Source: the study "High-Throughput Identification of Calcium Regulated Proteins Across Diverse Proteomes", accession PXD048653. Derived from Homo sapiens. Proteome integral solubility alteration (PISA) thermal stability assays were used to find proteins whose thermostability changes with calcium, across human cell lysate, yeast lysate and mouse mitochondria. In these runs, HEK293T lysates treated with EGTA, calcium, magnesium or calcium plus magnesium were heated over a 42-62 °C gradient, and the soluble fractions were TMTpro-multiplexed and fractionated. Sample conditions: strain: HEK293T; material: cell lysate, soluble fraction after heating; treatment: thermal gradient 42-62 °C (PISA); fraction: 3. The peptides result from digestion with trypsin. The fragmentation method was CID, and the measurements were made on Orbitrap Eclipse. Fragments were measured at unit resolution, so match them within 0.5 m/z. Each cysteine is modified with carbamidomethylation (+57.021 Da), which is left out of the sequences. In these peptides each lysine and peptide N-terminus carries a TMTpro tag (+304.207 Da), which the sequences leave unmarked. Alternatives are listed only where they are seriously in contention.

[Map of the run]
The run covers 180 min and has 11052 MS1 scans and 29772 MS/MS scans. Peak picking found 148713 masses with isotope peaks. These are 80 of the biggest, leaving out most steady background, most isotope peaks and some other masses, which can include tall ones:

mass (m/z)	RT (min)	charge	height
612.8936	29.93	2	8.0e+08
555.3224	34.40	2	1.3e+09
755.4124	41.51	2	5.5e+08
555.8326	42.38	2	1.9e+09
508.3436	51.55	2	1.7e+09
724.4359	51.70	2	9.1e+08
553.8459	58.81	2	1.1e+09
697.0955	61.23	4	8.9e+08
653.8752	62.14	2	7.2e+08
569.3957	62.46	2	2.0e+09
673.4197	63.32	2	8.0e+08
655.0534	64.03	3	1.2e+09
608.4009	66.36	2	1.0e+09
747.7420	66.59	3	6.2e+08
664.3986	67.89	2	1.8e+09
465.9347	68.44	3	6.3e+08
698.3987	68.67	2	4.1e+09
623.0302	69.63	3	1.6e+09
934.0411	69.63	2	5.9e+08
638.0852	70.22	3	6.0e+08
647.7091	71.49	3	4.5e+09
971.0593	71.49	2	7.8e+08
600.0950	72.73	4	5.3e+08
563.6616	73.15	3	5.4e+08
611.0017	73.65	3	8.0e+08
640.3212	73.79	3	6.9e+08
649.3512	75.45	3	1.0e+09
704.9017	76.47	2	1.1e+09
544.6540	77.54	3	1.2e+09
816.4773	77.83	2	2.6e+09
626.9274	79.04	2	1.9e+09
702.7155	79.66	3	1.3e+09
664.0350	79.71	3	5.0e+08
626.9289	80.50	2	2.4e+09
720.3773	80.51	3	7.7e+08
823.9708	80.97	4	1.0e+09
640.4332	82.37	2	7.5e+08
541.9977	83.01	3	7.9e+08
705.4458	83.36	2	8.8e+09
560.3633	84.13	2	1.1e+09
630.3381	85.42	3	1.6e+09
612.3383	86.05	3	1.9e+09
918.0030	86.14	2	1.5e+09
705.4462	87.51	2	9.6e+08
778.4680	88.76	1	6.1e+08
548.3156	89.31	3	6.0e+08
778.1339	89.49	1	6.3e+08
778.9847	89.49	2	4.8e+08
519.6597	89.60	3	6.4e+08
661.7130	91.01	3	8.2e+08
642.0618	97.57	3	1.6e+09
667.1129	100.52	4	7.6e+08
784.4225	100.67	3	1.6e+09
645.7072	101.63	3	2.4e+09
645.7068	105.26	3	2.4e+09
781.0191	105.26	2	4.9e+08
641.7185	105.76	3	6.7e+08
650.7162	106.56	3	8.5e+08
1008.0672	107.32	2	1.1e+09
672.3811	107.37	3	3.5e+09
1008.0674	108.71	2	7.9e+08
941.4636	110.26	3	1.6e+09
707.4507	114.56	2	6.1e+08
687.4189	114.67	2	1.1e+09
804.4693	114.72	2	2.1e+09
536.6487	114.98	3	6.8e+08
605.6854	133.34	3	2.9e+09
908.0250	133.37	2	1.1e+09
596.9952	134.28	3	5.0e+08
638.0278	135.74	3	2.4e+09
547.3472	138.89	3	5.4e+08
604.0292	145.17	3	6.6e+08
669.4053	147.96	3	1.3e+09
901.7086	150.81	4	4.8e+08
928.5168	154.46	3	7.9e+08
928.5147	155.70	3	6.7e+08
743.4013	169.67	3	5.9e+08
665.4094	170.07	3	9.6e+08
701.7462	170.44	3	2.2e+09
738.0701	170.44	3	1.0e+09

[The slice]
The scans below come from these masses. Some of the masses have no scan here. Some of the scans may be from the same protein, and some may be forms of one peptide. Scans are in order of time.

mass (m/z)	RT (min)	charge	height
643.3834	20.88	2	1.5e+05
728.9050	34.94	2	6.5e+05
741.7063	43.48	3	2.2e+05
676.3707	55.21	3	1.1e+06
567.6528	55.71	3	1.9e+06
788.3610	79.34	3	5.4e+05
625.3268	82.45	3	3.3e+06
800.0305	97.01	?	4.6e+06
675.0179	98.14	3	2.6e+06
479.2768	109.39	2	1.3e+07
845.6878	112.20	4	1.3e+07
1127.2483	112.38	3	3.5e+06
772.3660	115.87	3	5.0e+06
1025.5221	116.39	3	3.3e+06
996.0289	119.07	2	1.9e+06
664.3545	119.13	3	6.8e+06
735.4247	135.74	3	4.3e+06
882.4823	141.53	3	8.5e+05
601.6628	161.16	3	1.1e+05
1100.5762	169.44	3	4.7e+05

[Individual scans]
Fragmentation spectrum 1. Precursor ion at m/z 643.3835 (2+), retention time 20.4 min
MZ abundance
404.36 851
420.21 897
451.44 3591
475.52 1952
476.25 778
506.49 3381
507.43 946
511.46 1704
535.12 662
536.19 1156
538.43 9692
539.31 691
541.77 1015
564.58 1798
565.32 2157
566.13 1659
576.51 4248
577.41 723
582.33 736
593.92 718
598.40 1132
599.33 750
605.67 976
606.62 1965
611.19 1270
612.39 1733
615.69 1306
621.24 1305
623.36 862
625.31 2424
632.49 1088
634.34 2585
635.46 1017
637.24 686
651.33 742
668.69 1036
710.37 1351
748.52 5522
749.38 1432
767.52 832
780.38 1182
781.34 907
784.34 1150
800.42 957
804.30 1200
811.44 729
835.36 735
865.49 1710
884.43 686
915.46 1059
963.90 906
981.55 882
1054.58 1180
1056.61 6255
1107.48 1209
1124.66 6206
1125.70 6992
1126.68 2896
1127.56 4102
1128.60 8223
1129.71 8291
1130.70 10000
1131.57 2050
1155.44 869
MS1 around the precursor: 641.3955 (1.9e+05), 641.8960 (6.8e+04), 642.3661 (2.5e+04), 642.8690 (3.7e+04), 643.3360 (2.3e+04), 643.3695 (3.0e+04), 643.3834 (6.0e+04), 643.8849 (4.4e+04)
First choice: GLTGDSK (75%)
Ion assignments:
* 451.44 = y1
* 475.52 = b2
* 538.43 = y2
* 539.31 = y2 iso1
* 576.51 = b3
* 577.41 = b3 iso1
* 634.34 = prec-H2O 2+
* 710.37 = y4
* 748.52 = b5
* 749.38 = b5 iso1
* 811.44 = y5

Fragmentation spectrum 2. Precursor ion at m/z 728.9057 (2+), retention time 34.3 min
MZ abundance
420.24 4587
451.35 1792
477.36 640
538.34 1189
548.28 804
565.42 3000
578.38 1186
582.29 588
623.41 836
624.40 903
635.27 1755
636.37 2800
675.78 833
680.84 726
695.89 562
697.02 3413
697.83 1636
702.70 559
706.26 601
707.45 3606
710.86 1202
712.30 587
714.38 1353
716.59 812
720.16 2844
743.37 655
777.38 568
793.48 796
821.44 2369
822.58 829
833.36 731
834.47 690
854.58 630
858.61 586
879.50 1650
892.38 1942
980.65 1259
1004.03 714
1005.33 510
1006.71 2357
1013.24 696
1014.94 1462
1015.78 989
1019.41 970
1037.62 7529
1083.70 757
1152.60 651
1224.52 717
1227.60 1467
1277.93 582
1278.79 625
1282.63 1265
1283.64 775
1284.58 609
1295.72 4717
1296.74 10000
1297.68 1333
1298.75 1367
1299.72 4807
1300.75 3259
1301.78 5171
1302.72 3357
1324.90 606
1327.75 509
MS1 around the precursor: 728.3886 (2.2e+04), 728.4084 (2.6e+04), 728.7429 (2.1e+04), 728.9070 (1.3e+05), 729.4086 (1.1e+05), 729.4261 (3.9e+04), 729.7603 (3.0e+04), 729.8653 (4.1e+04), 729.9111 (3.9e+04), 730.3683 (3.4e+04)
First choice: DGTGWANK (99%)
Ion assignments:
* 420.24 = b1
* 451.35 = y1
* 477.36 = b2
* 548.28 = y2-NH3
* 565.42 = y2
* 578.38 = b3
* 635.27 = b4
* 636.37 = y3
* 720.16 = prec-H2O 2+
* 793.48 = a5
* 821.44 = b5
* 879.50 = y5
* 892.38 = b6
* 980.65 = y6
* 1037.62 = y7

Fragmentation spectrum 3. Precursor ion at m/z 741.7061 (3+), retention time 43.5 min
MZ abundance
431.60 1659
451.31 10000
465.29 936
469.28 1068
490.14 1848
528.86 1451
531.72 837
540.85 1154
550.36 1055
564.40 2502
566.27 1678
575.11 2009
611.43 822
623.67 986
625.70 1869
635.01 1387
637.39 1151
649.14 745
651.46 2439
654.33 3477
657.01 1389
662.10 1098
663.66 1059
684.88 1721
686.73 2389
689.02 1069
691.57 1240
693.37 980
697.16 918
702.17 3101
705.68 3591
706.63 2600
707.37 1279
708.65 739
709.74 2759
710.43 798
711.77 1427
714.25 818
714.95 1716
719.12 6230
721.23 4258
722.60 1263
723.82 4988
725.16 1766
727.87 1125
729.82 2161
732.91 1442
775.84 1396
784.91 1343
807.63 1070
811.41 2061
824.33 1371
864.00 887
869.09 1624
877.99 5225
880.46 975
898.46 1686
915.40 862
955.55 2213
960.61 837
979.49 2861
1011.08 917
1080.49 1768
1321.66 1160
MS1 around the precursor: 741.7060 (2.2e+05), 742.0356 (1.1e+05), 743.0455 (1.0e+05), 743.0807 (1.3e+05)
First choice: CPCSAVTSTGSCSIK (99%)
Ion assignments:
* 451.31 = y1
* 465.29 = b1
* 528.86 = y7 2+
* 531.72 = b7-H2O 2+
* 540.85 = b7 2+
* 564.40 = y2
* 635.01 = b9 2+
* 651.46 = y3
* 654.33 = b10-H2O 2+
* 811.41 = y4
* 877.99 = b14-H2O 2+
* 898.46 = y5
* 955.55 = y6
* 979.49 = b6
* 1080.49 = b7

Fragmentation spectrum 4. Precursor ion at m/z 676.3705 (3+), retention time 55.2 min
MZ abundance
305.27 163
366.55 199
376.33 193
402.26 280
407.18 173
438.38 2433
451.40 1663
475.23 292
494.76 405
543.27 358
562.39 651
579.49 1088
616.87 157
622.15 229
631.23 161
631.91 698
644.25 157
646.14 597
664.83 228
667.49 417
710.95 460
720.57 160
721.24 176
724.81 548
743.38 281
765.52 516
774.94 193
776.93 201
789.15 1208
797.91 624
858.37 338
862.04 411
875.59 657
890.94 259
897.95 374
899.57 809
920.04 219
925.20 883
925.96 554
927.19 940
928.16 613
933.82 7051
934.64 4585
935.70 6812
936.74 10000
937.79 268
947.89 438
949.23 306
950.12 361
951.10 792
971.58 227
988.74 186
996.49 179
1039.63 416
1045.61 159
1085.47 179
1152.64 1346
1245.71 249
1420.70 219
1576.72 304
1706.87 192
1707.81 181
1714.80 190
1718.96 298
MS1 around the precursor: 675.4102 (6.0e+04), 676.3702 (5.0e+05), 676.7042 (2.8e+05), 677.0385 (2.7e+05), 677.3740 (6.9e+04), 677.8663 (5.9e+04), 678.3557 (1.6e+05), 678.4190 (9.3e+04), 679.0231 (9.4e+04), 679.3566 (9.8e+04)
First choice: AVREDLGGCWQK (99%)
Ion assignments:
* 376.33 = b1
* 438.38 = b5 2+
* 451.40 = y1
* 494.76 = b6 2+
* 562.39 = y2-NH3
* 579.49 = y2
* 631.91 = b9 2+
* 724.81 = b10 2+
* 765.52 = y3
* 776.93 = y10 2+
* 789.15 = b11 2+
* 875.59 = b5
* 971.58 = b6-NH3
* 988.74 = b6
* 1039.63 = y6
* 1045.61 = b7
* 1152.64 = y7
* 1245.71 = b9-NH3

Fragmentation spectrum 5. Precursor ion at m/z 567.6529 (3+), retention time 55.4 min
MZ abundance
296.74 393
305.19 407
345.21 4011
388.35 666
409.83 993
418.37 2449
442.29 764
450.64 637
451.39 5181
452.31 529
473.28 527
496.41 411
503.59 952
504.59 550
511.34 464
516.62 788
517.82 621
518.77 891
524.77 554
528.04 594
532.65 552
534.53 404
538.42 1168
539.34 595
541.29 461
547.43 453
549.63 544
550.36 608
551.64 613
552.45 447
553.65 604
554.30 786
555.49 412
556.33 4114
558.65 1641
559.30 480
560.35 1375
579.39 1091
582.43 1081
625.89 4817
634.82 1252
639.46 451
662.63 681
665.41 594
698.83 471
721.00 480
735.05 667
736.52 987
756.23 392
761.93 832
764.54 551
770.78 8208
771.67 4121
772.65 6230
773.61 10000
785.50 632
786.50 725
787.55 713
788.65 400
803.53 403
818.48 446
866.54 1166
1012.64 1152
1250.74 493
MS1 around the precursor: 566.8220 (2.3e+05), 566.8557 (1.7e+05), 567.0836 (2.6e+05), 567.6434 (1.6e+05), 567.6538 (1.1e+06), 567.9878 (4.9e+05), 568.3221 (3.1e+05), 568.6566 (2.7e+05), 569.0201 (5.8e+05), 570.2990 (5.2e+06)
First choice: RLDEW(+31.99)VDK (90%)
Ion assignments:
* 345.21 = b3 2+
* 409.83 = b4 2+
* 442.29 = y4 2+
* 451.39 = y1
* 452.31 = y1 iso1
* 518.77 = b5 2+
* 556.33 = b2-H2O
* 625.89 = b7 2+
* 665.41 = y3
* 818.48 = b4
* 866.54 = y4-NH3
* 1012.64 = y5
* 1250.74 = b7

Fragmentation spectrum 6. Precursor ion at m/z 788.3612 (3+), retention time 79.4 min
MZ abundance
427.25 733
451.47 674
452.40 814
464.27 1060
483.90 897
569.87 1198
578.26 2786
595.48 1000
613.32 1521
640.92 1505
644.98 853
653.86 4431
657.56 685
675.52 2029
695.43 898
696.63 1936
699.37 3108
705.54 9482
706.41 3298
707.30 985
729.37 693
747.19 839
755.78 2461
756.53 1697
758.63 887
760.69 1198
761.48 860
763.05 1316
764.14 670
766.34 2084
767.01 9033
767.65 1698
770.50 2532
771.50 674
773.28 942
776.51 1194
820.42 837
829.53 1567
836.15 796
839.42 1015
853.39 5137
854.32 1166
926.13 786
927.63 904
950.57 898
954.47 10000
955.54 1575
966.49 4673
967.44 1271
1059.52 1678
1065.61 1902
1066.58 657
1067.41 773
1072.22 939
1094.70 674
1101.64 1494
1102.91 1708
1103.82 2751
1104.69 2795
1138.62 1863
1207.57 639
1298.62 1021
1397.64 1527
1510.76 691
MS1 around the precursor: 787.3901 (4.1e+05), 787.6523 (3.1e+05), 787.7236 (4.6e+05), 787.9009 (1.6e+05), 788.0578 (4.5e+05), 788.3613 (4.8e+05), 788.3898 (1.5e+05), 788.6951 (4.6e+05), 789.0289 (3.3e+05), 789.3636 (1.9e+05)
First choice: FNESGDPSCVIM(+15.99)QNW(+31.99)AR (90%)
Ion assignments:
* 427.25 = y6 2+
* 452.40 = b1
* 464.27 = y3
* 483.90 = y7 2+
* 569.87 = b8 2+
* 578.26 = y4
* 613.32 = y9 2+
* 640.92 = b9-H2O 2+
* 695.43 = b3
* 699.37 = b10 2+
* 705.54 = y11 2+
* 755.78 = b11 2+
* 763.05 = y12 2+
* 820.42 = b12-H2O 2+
* 829.53 = b12 2+
* 839.42 = b5
* 853.39 = y6
* 854.32 = y6 iso1
* 950.57 = b14 2+
* 954.47 = b6
* 955.54 = b6 iso1
* 966.49 = y7
* 967.44 = y7 iso1
* 1059.52 = b15 2+
* 1065.61 = y8
* 1066.58 = y8 iso1
* 1138.62 = b8
* 1298.62 = b9
* 1397.64 = b10
* 1510.76 = b11

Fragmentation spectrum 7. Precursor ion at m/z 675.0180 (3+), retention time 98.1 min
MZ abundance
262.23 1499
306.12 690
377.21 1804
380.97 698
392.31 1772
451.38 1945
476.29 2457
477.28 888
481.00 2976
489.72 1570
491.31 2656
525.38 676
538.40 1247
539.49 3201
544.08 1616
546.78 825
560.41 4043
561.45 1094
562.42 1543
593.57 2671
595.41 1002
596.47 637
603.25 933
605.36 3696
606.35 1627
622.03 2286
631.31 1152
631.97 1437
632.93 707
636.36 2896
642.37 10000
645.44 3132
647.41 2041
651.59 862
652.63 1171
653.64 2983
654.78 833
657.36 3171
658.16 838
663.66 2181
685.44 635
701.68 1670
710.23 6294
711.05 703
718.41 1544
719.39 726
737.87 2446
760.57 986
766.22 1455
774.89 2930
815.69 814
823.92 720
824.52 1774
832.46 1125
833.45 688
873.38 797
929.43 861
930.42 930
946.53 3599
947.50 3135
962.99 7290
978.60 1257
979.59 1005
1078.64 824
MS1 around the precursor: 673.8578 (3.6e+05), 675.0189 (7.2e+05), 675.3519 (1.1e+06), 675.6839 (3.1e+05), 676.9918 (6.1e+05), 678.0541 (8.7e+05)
First choice: SPAISW(+31.99)VNNLEVDSR (90%)
Ion assignments:
* 262.23 = y2
* 377.21 = y3
* 380.97 = b5 2+
* 392.31 = b1
* 476.29 = y4
* 477.28 = y4 iso1
* 539.49 = b7 2+
* 560.41 = b3
* 561.45 = b3 iso1
* 605.36 = y5
* 606.35 = y5 iso1
* 645.44 = a4
* 653.64 = b9 2+
* 710.23 = b10 2+
* 718.41 = y6
* 719.39 = y6 iso1
* 760.57 = b5
* 823.92 = b12 2+
* 832.46 = y7
* 833.45 = y7 iso1
* 946.53 = y8
* 978.60 = b6
* 979.59 = b6 iso1

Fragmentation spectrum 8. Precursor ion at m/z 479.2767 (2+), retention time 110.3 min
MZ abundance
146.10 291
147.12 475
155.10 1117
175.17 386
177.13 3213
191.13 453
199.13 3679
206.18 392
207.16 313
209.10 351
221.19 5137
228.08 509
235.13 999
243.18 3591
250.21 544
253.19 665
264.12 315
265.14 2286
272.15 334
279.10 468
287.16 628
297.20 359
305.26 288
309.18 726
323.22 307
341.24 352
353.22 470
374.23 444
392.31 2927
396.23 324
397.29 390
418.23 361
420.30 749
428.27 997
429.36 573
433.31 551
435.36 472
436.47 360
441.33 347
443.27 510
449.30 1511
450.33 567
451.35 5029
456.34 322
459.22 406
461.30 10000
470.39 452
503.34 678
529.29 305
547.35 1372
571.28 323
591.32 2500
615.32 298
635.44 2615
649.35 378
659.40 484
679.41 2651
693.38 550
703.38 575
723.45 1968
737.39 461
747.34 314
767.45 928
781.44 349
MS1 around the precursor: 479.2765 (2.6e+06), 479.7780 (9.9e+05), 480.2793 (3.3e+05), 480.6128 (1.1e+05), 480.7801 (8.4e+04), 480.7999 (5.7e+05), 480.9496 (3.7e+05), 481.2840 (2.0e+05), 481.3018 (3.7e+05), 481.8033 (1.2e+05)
First choice: unidentified

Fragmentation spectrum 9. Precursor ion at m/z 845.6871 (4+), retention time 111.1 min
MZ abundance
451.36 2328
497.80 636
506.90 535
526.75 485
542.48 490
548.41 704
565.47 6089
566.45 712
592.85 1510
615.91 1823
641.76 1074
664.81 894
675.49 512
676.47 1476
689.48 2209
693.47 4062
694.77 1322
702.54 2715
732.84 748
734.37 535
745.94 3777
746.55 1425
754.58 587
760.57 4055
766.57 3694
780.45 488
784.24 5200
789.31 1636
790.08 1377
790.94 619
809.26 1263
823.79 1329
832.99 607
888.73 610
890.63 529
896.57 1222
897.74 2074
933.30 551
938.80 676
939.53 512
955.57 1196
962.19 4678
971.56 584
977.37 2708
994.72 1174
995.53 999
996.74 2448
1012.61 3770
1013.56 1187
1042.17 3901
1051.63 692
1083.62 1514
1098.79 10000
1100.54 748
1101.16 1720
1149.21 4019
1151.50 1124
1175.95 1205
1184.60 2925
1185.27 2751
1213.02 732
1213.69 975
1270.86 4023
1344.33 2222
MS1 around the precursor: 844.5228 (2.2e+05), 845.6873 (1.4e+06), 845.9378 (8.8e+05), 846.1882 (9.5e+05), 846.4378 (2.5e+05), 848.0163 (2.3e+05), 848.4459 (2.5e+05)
First choice: NKDTYFLSSEECITAGDFQNK (99%)
Ion assignments:
* 451.36 = y1
* 506.90 = y6 2+
* 542.48 = y7 2+
* 548.41 = y2-NH3
* 565.47 = y2
* 566.45 = y2 iso1
* 592.85 = y8 2+
* 615.91 = b5 2+
* 675.49 = y3-H2O
* 676.47 = y3-NH3
* 689.48 = b6 2+
* 693.47 = y3
* 745.94 = b7 2+
* 832.99 = b9 2+
* 897.74 = b10 2+
* 955.57 = y5
* 962.19 = b11 2+
* 1012.61 = y6
* 1013.56 = y6 iso1
* 1042.17 = b12 2+
* 1083.62 = y7
* 1098.79 = b13 2+
* 1149.21 = b14 2+
* 1184.60 = y8 or b15 2+
* 1213.02 = b16 2+
* 1270.86 = b17 2+
* 1344.33 = b18 2+

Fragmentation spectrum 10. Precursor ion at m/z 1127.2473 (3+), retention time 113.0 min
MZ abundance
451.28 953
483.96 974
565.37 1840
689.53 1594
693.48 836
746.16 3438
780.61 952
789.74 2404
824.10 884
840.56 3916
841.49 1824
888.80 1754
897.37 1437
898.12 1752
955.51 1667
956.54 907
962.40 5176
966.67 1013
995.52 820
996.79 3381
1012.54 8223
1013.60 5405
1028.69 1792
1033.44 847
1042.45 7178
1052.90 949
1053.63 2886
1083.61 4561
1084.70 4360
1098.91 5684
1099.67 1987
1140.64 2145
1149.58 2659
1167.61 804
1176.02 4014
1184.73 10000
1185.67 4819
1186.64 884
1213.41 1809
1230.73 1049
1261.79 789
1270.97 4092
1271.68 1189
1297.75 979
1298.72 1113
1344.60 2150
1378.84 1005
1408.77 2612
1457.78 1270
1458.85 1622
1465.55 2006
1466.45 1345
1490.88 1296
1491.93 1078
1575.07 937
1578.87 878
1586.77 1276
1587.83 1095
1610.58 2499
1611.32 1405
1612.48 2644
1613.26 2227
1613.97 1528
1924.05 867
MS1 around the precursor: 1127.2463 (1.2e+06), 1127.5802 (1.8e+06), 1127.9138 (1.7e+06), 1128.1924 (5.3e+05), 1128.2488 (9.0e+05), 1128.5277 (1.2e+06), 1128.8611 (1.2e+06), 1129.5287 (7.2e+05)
The same neutral mass as scan 9, at another charge, but 2 min later. Recurring here: that scan's b17 2+, b18 2+, y1, y2, y3, y5, y6 and y7.
First choice: NKDTYFLSSEECITAGDFQNK (99%)
Ion assignments:
* 451.28 = y1
* 483.96 = b3 2+
* 565.37 = y2
* 689.53 = b6 2+
* 693.48 = y3
* 746.16 = b7 2+
* 789.74 = b8 2+
* 840.56 = y4
* 841.49 = y4 iso1
* 888.80 = b10-H2O 2+
* 897.37 = b10 2+
* 955.51 = y5
* 956.54 = y5 iso1
* 962.40 = b11 2+
* 966.67 = b3
* 995.52 = y6-NH3
* 1012.54 = y6
* 1013.60 = y6 iso1
* 1042.45 = b12 2+
* 1083.61 = y7
* 1098.91 = b13 2+
* 1149.58 = b14 2+
* 1167.61 = y8-NH3
* 1184.73 = y8 or b15 2+
* 1213.41 = b16 2+
* 1230.73 = b5
* 1261.79 = b17-H2O 2+
* 1270.97 = b17 2+
* 1297.75 = y9
* 1344.60 = b18 2+
* 1457.78 = y10
* 1465.55 = b20 2+
* 1490.88 = b7
* 1491.93 = b7 iso1
* 1586.77 = y11
* 1587.83 = y11 iso1

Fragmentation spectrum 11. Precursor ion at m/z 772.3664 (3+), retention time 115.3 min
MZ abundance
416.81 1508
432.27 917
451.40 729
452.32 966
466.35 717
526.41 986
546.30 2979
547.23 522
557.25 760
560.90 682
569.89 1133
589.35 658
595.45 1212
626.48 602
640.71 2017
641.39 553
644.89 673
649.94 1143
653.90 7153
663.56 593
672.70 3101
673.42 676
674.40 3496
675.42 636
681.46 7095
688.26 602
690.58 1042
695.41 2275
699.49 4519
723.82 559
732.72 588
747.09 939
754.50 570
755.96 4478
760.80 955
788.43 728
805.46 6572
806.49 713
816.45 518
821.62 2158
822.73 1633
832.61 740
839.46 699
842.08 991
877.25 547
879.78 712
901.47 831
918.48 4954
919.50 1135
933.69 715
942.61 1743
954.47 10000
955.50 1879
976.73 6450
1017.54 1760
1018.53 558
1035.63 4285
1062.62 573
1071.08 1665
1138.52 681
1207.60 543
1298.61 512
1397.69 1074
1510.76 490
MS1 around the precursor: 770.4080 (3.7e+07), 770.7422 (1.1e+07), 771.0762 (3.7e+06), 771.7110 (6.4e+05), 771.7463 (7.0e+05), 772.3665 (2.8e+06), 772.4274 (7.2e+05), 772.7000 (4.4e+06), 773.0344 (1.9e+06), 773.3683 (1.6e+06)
Against scan 6, the neutral mass is about 47.98 Da lighter. Shared peaks include scan 6's b6, b8, b8 2+, b9, b10, b10 2+, b11 and b11 2+. Moved by the same mass, divided by the ion's charge: scan 6's b15 2+ to 1035.63, y6 to 805.46, y7 to 918.48, y8 to 1017.54, y9 2+ to 589.35.
First choice: FNESGDPSCVIMQNWAR (99%)
Ion assignments:
* 432.27 = y3
* 452.32 = b1
* 526.41 = b7 2+
* 546.30 = y4
* 547.23 = y4 iso1
* 560.90 = b8-H2O 2+
* 569.89 = b8 2+
* 589.35 = y9 2+
* 640.71 = b9-H2O 2+
* 649.94 = b9 2+
* 674.40 = y5
* 675.42 = y5 iso1
* 681.46 = y11 2+
* 690.58 = b10-H2O 2+
* 695.41 = b3
* 699.49 = b10 2+
* 747.09 = b11-H2O 2+
* 754.50 = a4
* 755.96 = b11 2+
* 788.43 = y6-NH3
* 805.46 = y6
* 806.49 = y6 iso1
* 821.62 = b12 2+
* 839.46 = b5
* 901.47 = y7-NH3
* 918.48 = y7
* 919.50 = y7 iso1
* 942.61 = b14 2+
* 954.47 = b6
* 955.50 = b6 iso1
* 1017.54 = y8
* 1018.53 = y8 iso1
* 1035.63 = b15 2+
* 1071.08 = b16 2+
* 1138.52 = b8
* 1298.61 = b9
* 1397.69 = b10
* 1510.76 = b11

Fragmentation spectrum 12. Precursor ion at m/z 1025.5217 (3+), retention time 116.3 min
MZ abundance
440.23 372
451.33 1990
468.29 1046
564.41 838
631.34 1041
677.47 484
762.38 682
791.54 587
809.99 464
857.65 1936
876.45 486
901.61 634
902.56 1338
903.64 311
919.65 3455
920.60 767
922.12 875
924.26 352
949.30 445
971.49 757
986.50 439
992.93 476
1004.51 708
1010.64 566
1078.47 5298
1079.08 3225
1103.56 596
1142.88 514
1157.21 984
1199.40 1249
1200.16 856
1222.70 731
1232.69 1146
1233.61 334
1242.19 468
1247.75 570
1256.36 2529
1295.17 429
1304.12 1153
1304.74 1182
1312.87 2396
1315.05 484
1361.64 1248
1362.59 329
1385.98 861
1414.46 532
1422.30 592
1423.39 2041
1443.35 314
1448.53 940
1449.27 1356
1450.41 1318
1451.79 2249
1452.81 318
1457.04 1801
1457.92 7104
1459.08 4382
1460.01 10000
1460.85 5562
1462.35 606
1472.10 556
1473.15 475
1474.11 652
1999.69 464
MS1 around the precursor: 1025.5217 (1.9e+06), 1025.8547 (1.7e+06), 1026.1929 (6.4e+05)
First choice: YYMNQVEETRYCVDQNLLK (99%)
Ion assignments:
* 440.23 = a1
* 451.33 = y1
* 468.29 = b1
* 564.41 = y2
* 631.34 = b2
* 677.47 = y3
* 762.38 = b3
* 791.54 = y4
* 809.99 = b10 2+
* 857.65 = y11 2+
* 876.45 = b4
* 901.61 = y5-H2O
* 902.56 = y5-NH3
* 903.64 = y5-NH3 iso1
* 919.65 = y5
* 920.60 = y5 iso1
* 922.12 = y12 2+
* 971.49 = b12 2+
* 1004.51 = b5
* 1078.47 = b14 2+
* 1103.56 = b6
* 1157.21 = y16 2+
* 1199.40 = b16 2+
* 1222.70 = y17 2+
* 1232.69 = b7
* 1233.61 = b7 iso1
* 1256.36 = b17 2+
* 1295.17 = y18-H2O 2+
* 1312.87 = b18 2+
* 1361.64 = b8
* 1362.59 = b8 iso1

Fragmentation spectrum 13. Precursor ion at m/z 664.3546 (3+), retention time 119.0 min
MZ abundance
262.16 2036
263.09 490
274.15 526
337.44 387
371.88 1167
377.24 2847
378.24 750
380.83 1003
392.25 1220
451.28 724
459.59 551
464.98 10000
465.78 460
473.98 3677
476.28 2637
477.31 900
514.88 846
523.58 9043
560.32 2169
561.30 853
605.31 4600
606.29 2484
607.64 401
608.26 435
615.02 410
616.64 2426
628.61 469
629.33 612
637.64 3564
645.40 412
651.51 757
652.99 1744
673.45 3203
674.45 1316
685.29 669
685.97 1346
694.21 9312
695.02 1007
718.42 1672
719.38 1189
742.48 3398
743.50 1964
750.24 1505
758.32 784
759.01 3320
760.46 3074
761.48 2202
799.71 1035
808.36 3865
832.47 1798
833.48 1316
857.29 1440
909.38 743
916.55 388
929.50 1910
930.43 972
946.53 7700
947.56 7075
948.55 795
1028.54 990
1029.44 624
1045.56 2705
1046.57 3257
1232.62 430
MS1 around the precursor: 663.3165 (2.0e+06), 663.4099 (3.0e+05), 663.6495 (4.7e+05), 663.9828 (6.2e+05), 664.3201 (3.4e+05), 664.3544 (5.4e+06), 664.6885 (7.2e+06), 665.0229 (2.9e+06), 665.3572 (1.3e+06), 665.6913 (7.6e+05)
Relative to scan 7, this peptide measures about 31.99 Da lighter. The peaks in common include scan 7's b5, b5 2+, y2, y3, y4, y5, y6 and y7. Shifted by that mass, divided by the ion's charge: that scan's b9 2+ to 637.64, b10 2+ to 694.21, b12 2+ to 808.36.
First choice: SPAISWVNNLEVDSR (99%)
Ion assignments:
* 262.16 = y2
* 377.24 = y3
* 378.24 = y3 iso1
* 380.83 = b5 2+
* 392.25 = b1
* 473.98 = y8 2+
* 476.28 = y4
* 477.31 = y4 iso1
* 523.58 = b7 2+ or y9 2+
* 560.32 = b3
* 561.30 = b3 iso1
* 605.31 = y5
* 616.64 = y10 2+
* 628.61 = b9-H2O 2+
* 637.64 = b9 2+
* 673.45 = b4
* 674.45 = b4 iso1
* 694.21 = b10 2+
* 718.42 = y6
* 742.48 = b5-H2O
* 743.50 = b5-H2O iso1
* 760.46 = b5
* 808.36 = b12 2+
* 832.47 = y7
* 929.50 = y8-NH3 or b6-NH3
* 946.53 = y8 or b6
* 1028.54 = y9-NH3
* 1029.44 = y9-NH3 iso1
* 1045.56 = y9

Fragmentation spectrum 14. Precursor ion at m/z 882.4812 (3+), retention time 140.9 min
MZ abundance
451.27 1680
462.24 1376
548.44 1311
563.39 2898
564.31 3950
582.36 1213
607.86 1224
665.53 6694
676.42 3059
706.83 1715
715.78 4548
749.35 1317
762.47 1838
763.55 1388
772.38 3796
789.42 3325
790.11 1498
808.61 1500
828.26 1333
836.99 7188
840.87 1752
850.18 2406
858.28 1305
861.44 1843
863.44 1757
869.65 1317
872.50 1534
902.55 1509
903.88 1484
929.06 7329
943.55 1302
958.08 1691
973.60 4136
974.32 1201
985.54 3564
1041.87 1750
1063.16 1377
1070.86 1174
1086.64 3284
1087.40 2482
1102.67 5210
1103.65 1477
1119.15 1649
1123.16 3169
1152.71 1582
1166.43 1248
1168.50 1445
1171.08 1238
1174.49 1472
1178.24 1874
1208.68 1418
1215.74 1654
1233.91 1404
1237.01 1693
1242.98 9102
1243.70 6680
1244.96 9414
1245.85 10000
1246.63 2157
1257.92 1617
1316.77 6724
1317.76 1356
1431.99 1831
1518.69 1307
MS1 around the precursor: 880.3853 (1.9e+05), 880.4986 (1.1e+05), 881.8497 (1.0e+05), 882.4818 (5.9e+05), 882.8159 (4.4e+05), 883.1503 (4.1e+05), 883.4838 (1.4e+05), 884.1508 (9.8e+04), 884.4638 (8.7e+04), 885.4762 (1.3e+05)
First choice: KTCESDTLEALLLTASER (99%)
Ion assignments:
* 462.24 = y4
* 563.39 = y5
* 564.31 = b4 2+
* 607.86 = b5 2+
* 665.53 = b6 2+
* 676.42 = y6
* 789.42 = y7
* 836.99 = b9 2+
* 872.50 = b10 2+
* 902.55 = y8
* 929.06 = b11 2+
* 973.60 = y9
* 985.54 = b12 2+
* 1102.67 = y10
* 1103.65 = y10 iso1
* 1119.15 = b15-H2O 2+
* 1215.74 = y11
* 1316.77 = y12
* 1317.76 = y12 iso1

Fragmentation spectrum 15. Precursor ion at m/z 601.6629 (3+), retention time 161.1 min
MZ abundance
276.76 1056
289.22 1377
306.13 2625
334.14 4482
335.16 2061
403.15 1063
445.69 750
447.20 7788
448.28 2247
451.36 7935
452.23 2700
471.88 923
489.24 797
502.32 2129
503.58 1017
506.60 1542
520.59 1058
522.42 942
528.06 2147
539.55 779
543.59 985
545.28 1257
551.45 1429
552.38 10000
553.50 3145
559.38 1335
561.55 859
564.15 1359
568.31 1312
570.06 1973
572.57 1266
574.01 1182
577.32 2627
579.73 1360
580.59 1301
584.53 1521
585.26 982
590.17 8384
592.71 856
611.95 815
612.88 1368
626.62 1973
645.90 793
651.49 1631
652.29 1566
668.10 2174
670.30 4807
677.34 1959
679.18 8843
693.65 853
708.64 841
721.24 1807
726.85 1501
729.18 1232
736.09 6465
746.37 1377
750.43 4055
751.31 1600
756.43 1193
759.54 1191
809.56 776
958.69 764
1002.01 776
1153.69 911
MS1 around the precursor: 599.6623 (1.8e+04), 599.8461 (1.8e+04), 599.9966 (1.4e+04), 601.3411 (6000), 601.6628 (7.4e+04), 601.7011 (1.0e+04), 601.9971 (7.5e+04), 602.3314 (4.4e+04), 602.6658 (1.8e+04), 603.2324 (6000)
First choice: not identified

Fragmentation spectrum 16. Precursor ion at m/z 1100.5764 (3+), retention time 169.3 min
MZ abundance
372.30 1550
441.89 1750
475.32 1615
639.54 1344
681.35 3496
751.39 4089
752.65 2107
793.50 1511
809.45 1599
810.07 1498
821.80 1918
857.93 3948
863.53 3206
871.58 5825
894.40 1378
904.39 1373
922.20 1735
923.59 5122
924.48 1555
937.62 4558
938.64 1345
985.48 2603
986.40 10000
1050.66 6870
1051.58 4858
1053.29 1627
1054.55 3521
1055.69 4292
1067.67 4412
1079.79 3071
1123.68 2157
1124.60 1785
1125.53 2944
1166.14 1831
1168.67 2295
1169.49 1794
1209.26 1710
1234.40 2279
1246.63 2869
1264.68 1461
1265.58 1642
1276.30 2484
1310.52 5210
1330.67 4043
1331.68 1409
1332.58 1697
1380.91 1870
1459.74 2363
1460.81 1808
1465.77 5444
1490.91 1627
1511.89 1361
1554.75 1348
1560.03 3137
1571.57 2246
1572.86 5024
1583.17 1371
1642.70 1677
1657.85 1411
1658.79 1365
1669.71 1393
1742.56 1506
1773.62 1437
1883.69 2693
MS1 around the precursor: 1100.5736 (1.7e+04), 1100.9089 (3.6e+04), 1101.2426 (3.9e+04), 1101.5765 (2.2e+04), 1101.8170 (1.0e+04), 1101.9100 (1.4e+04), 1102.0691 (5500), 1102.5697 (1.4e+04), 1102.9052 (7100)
First choice: AVYLGELPHDQDVVEYIMNQPNVVPR (99%)
Ion assignments:
* 475.32 = b2
* 681.35 = y6
* 751.39 = b4
* 809.45 = y7
* 821.80 = b12 2+
* 871.58 = b13 2+
* 923.59 = y8
* 924.48 = y8 iso1
* 937.62 = b6
* 938.64 = b6 iso1
* 985.48 = b15 2+
* 1050.66 = b7
* 1051.58 = b7 iso1
* 1054.55 = y9
* 1123.68 = b17 2+
* 1125.53 = y19 2+
* 1310.52 = b20 2+
* 1330.67 = y11
* 1459.74 = y12
* 1460.81 = y12 iso1
* 1554.75 = b25-NH3 2+ or b25-H2O 2+
* 1642.70 = b12
* 1657.85 = y14
* 1658.79 = y14 iso1

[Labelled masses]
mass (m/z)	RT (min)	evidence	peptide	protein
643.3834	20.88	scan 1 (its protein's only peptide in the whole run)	GLTGDSK (uncertain)	PAK1IP1, if the peptide is right (rests on one peptide)
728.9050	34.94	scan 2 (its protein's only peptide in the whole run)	DGTGWANK	PRRC2B (rests on one peptide)
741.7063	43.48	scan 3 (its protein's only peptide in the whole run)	CPCSAVTSTGSCSIK	MEGF9 (rests on one peptide)
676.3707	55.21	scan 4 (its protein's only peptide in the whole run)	AVREDLGGCWQK	CCDC85B (rests on one peptide)
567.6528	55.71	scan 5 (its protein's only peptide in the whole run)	RLDEW(+31.99)VDK	KAT8 (rests on one peptide)
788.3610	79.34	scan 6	FNESGDPSCVIM(+15.99)QNW(+31.99)AR	SART3
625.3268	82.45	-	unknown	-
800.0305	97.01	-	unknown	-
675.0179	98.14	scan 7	SPAISW(+31.99)VNNLEVDSR	UGGT1
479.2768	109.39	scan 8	unknown	-
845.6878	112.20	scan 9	NKDTYFLSSEECITAGDFQNK	NPLOC4
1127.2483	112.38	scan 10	NKDTYFLSSEECITAGDFQNK	NPLOC4
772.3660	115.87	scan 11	FNESGDPSCVIMQNWAR	SART3
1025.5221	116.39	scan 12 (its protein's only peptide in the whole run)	YYMNQVEETRYCVDQNLLK	THOP1 (rests on one peptide)
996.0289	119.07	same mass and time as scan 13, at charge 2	SPAISWVNNLEVDSR	UGGT1
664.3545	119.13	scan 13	SPAISWVNNLEVDSR	UGGT1
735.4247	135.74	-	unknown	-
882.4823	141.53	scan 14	KTCESDTLEALLLTASER	UGGT1
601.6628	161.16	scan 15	unknown	-
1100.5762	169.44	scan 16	AVYLGELPHDQDVVEYIMNQPNVVPR	UGGT1

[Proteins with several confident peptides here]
- Scans 7, 13, 14 and 16: 3 peptides of UDP-glucose:glycoprotein glucosyltransferase 1 (UGGT1, Q9NYU2). These scans cover residues 157-174, 455-469 and 669-694 of its 1555 residues.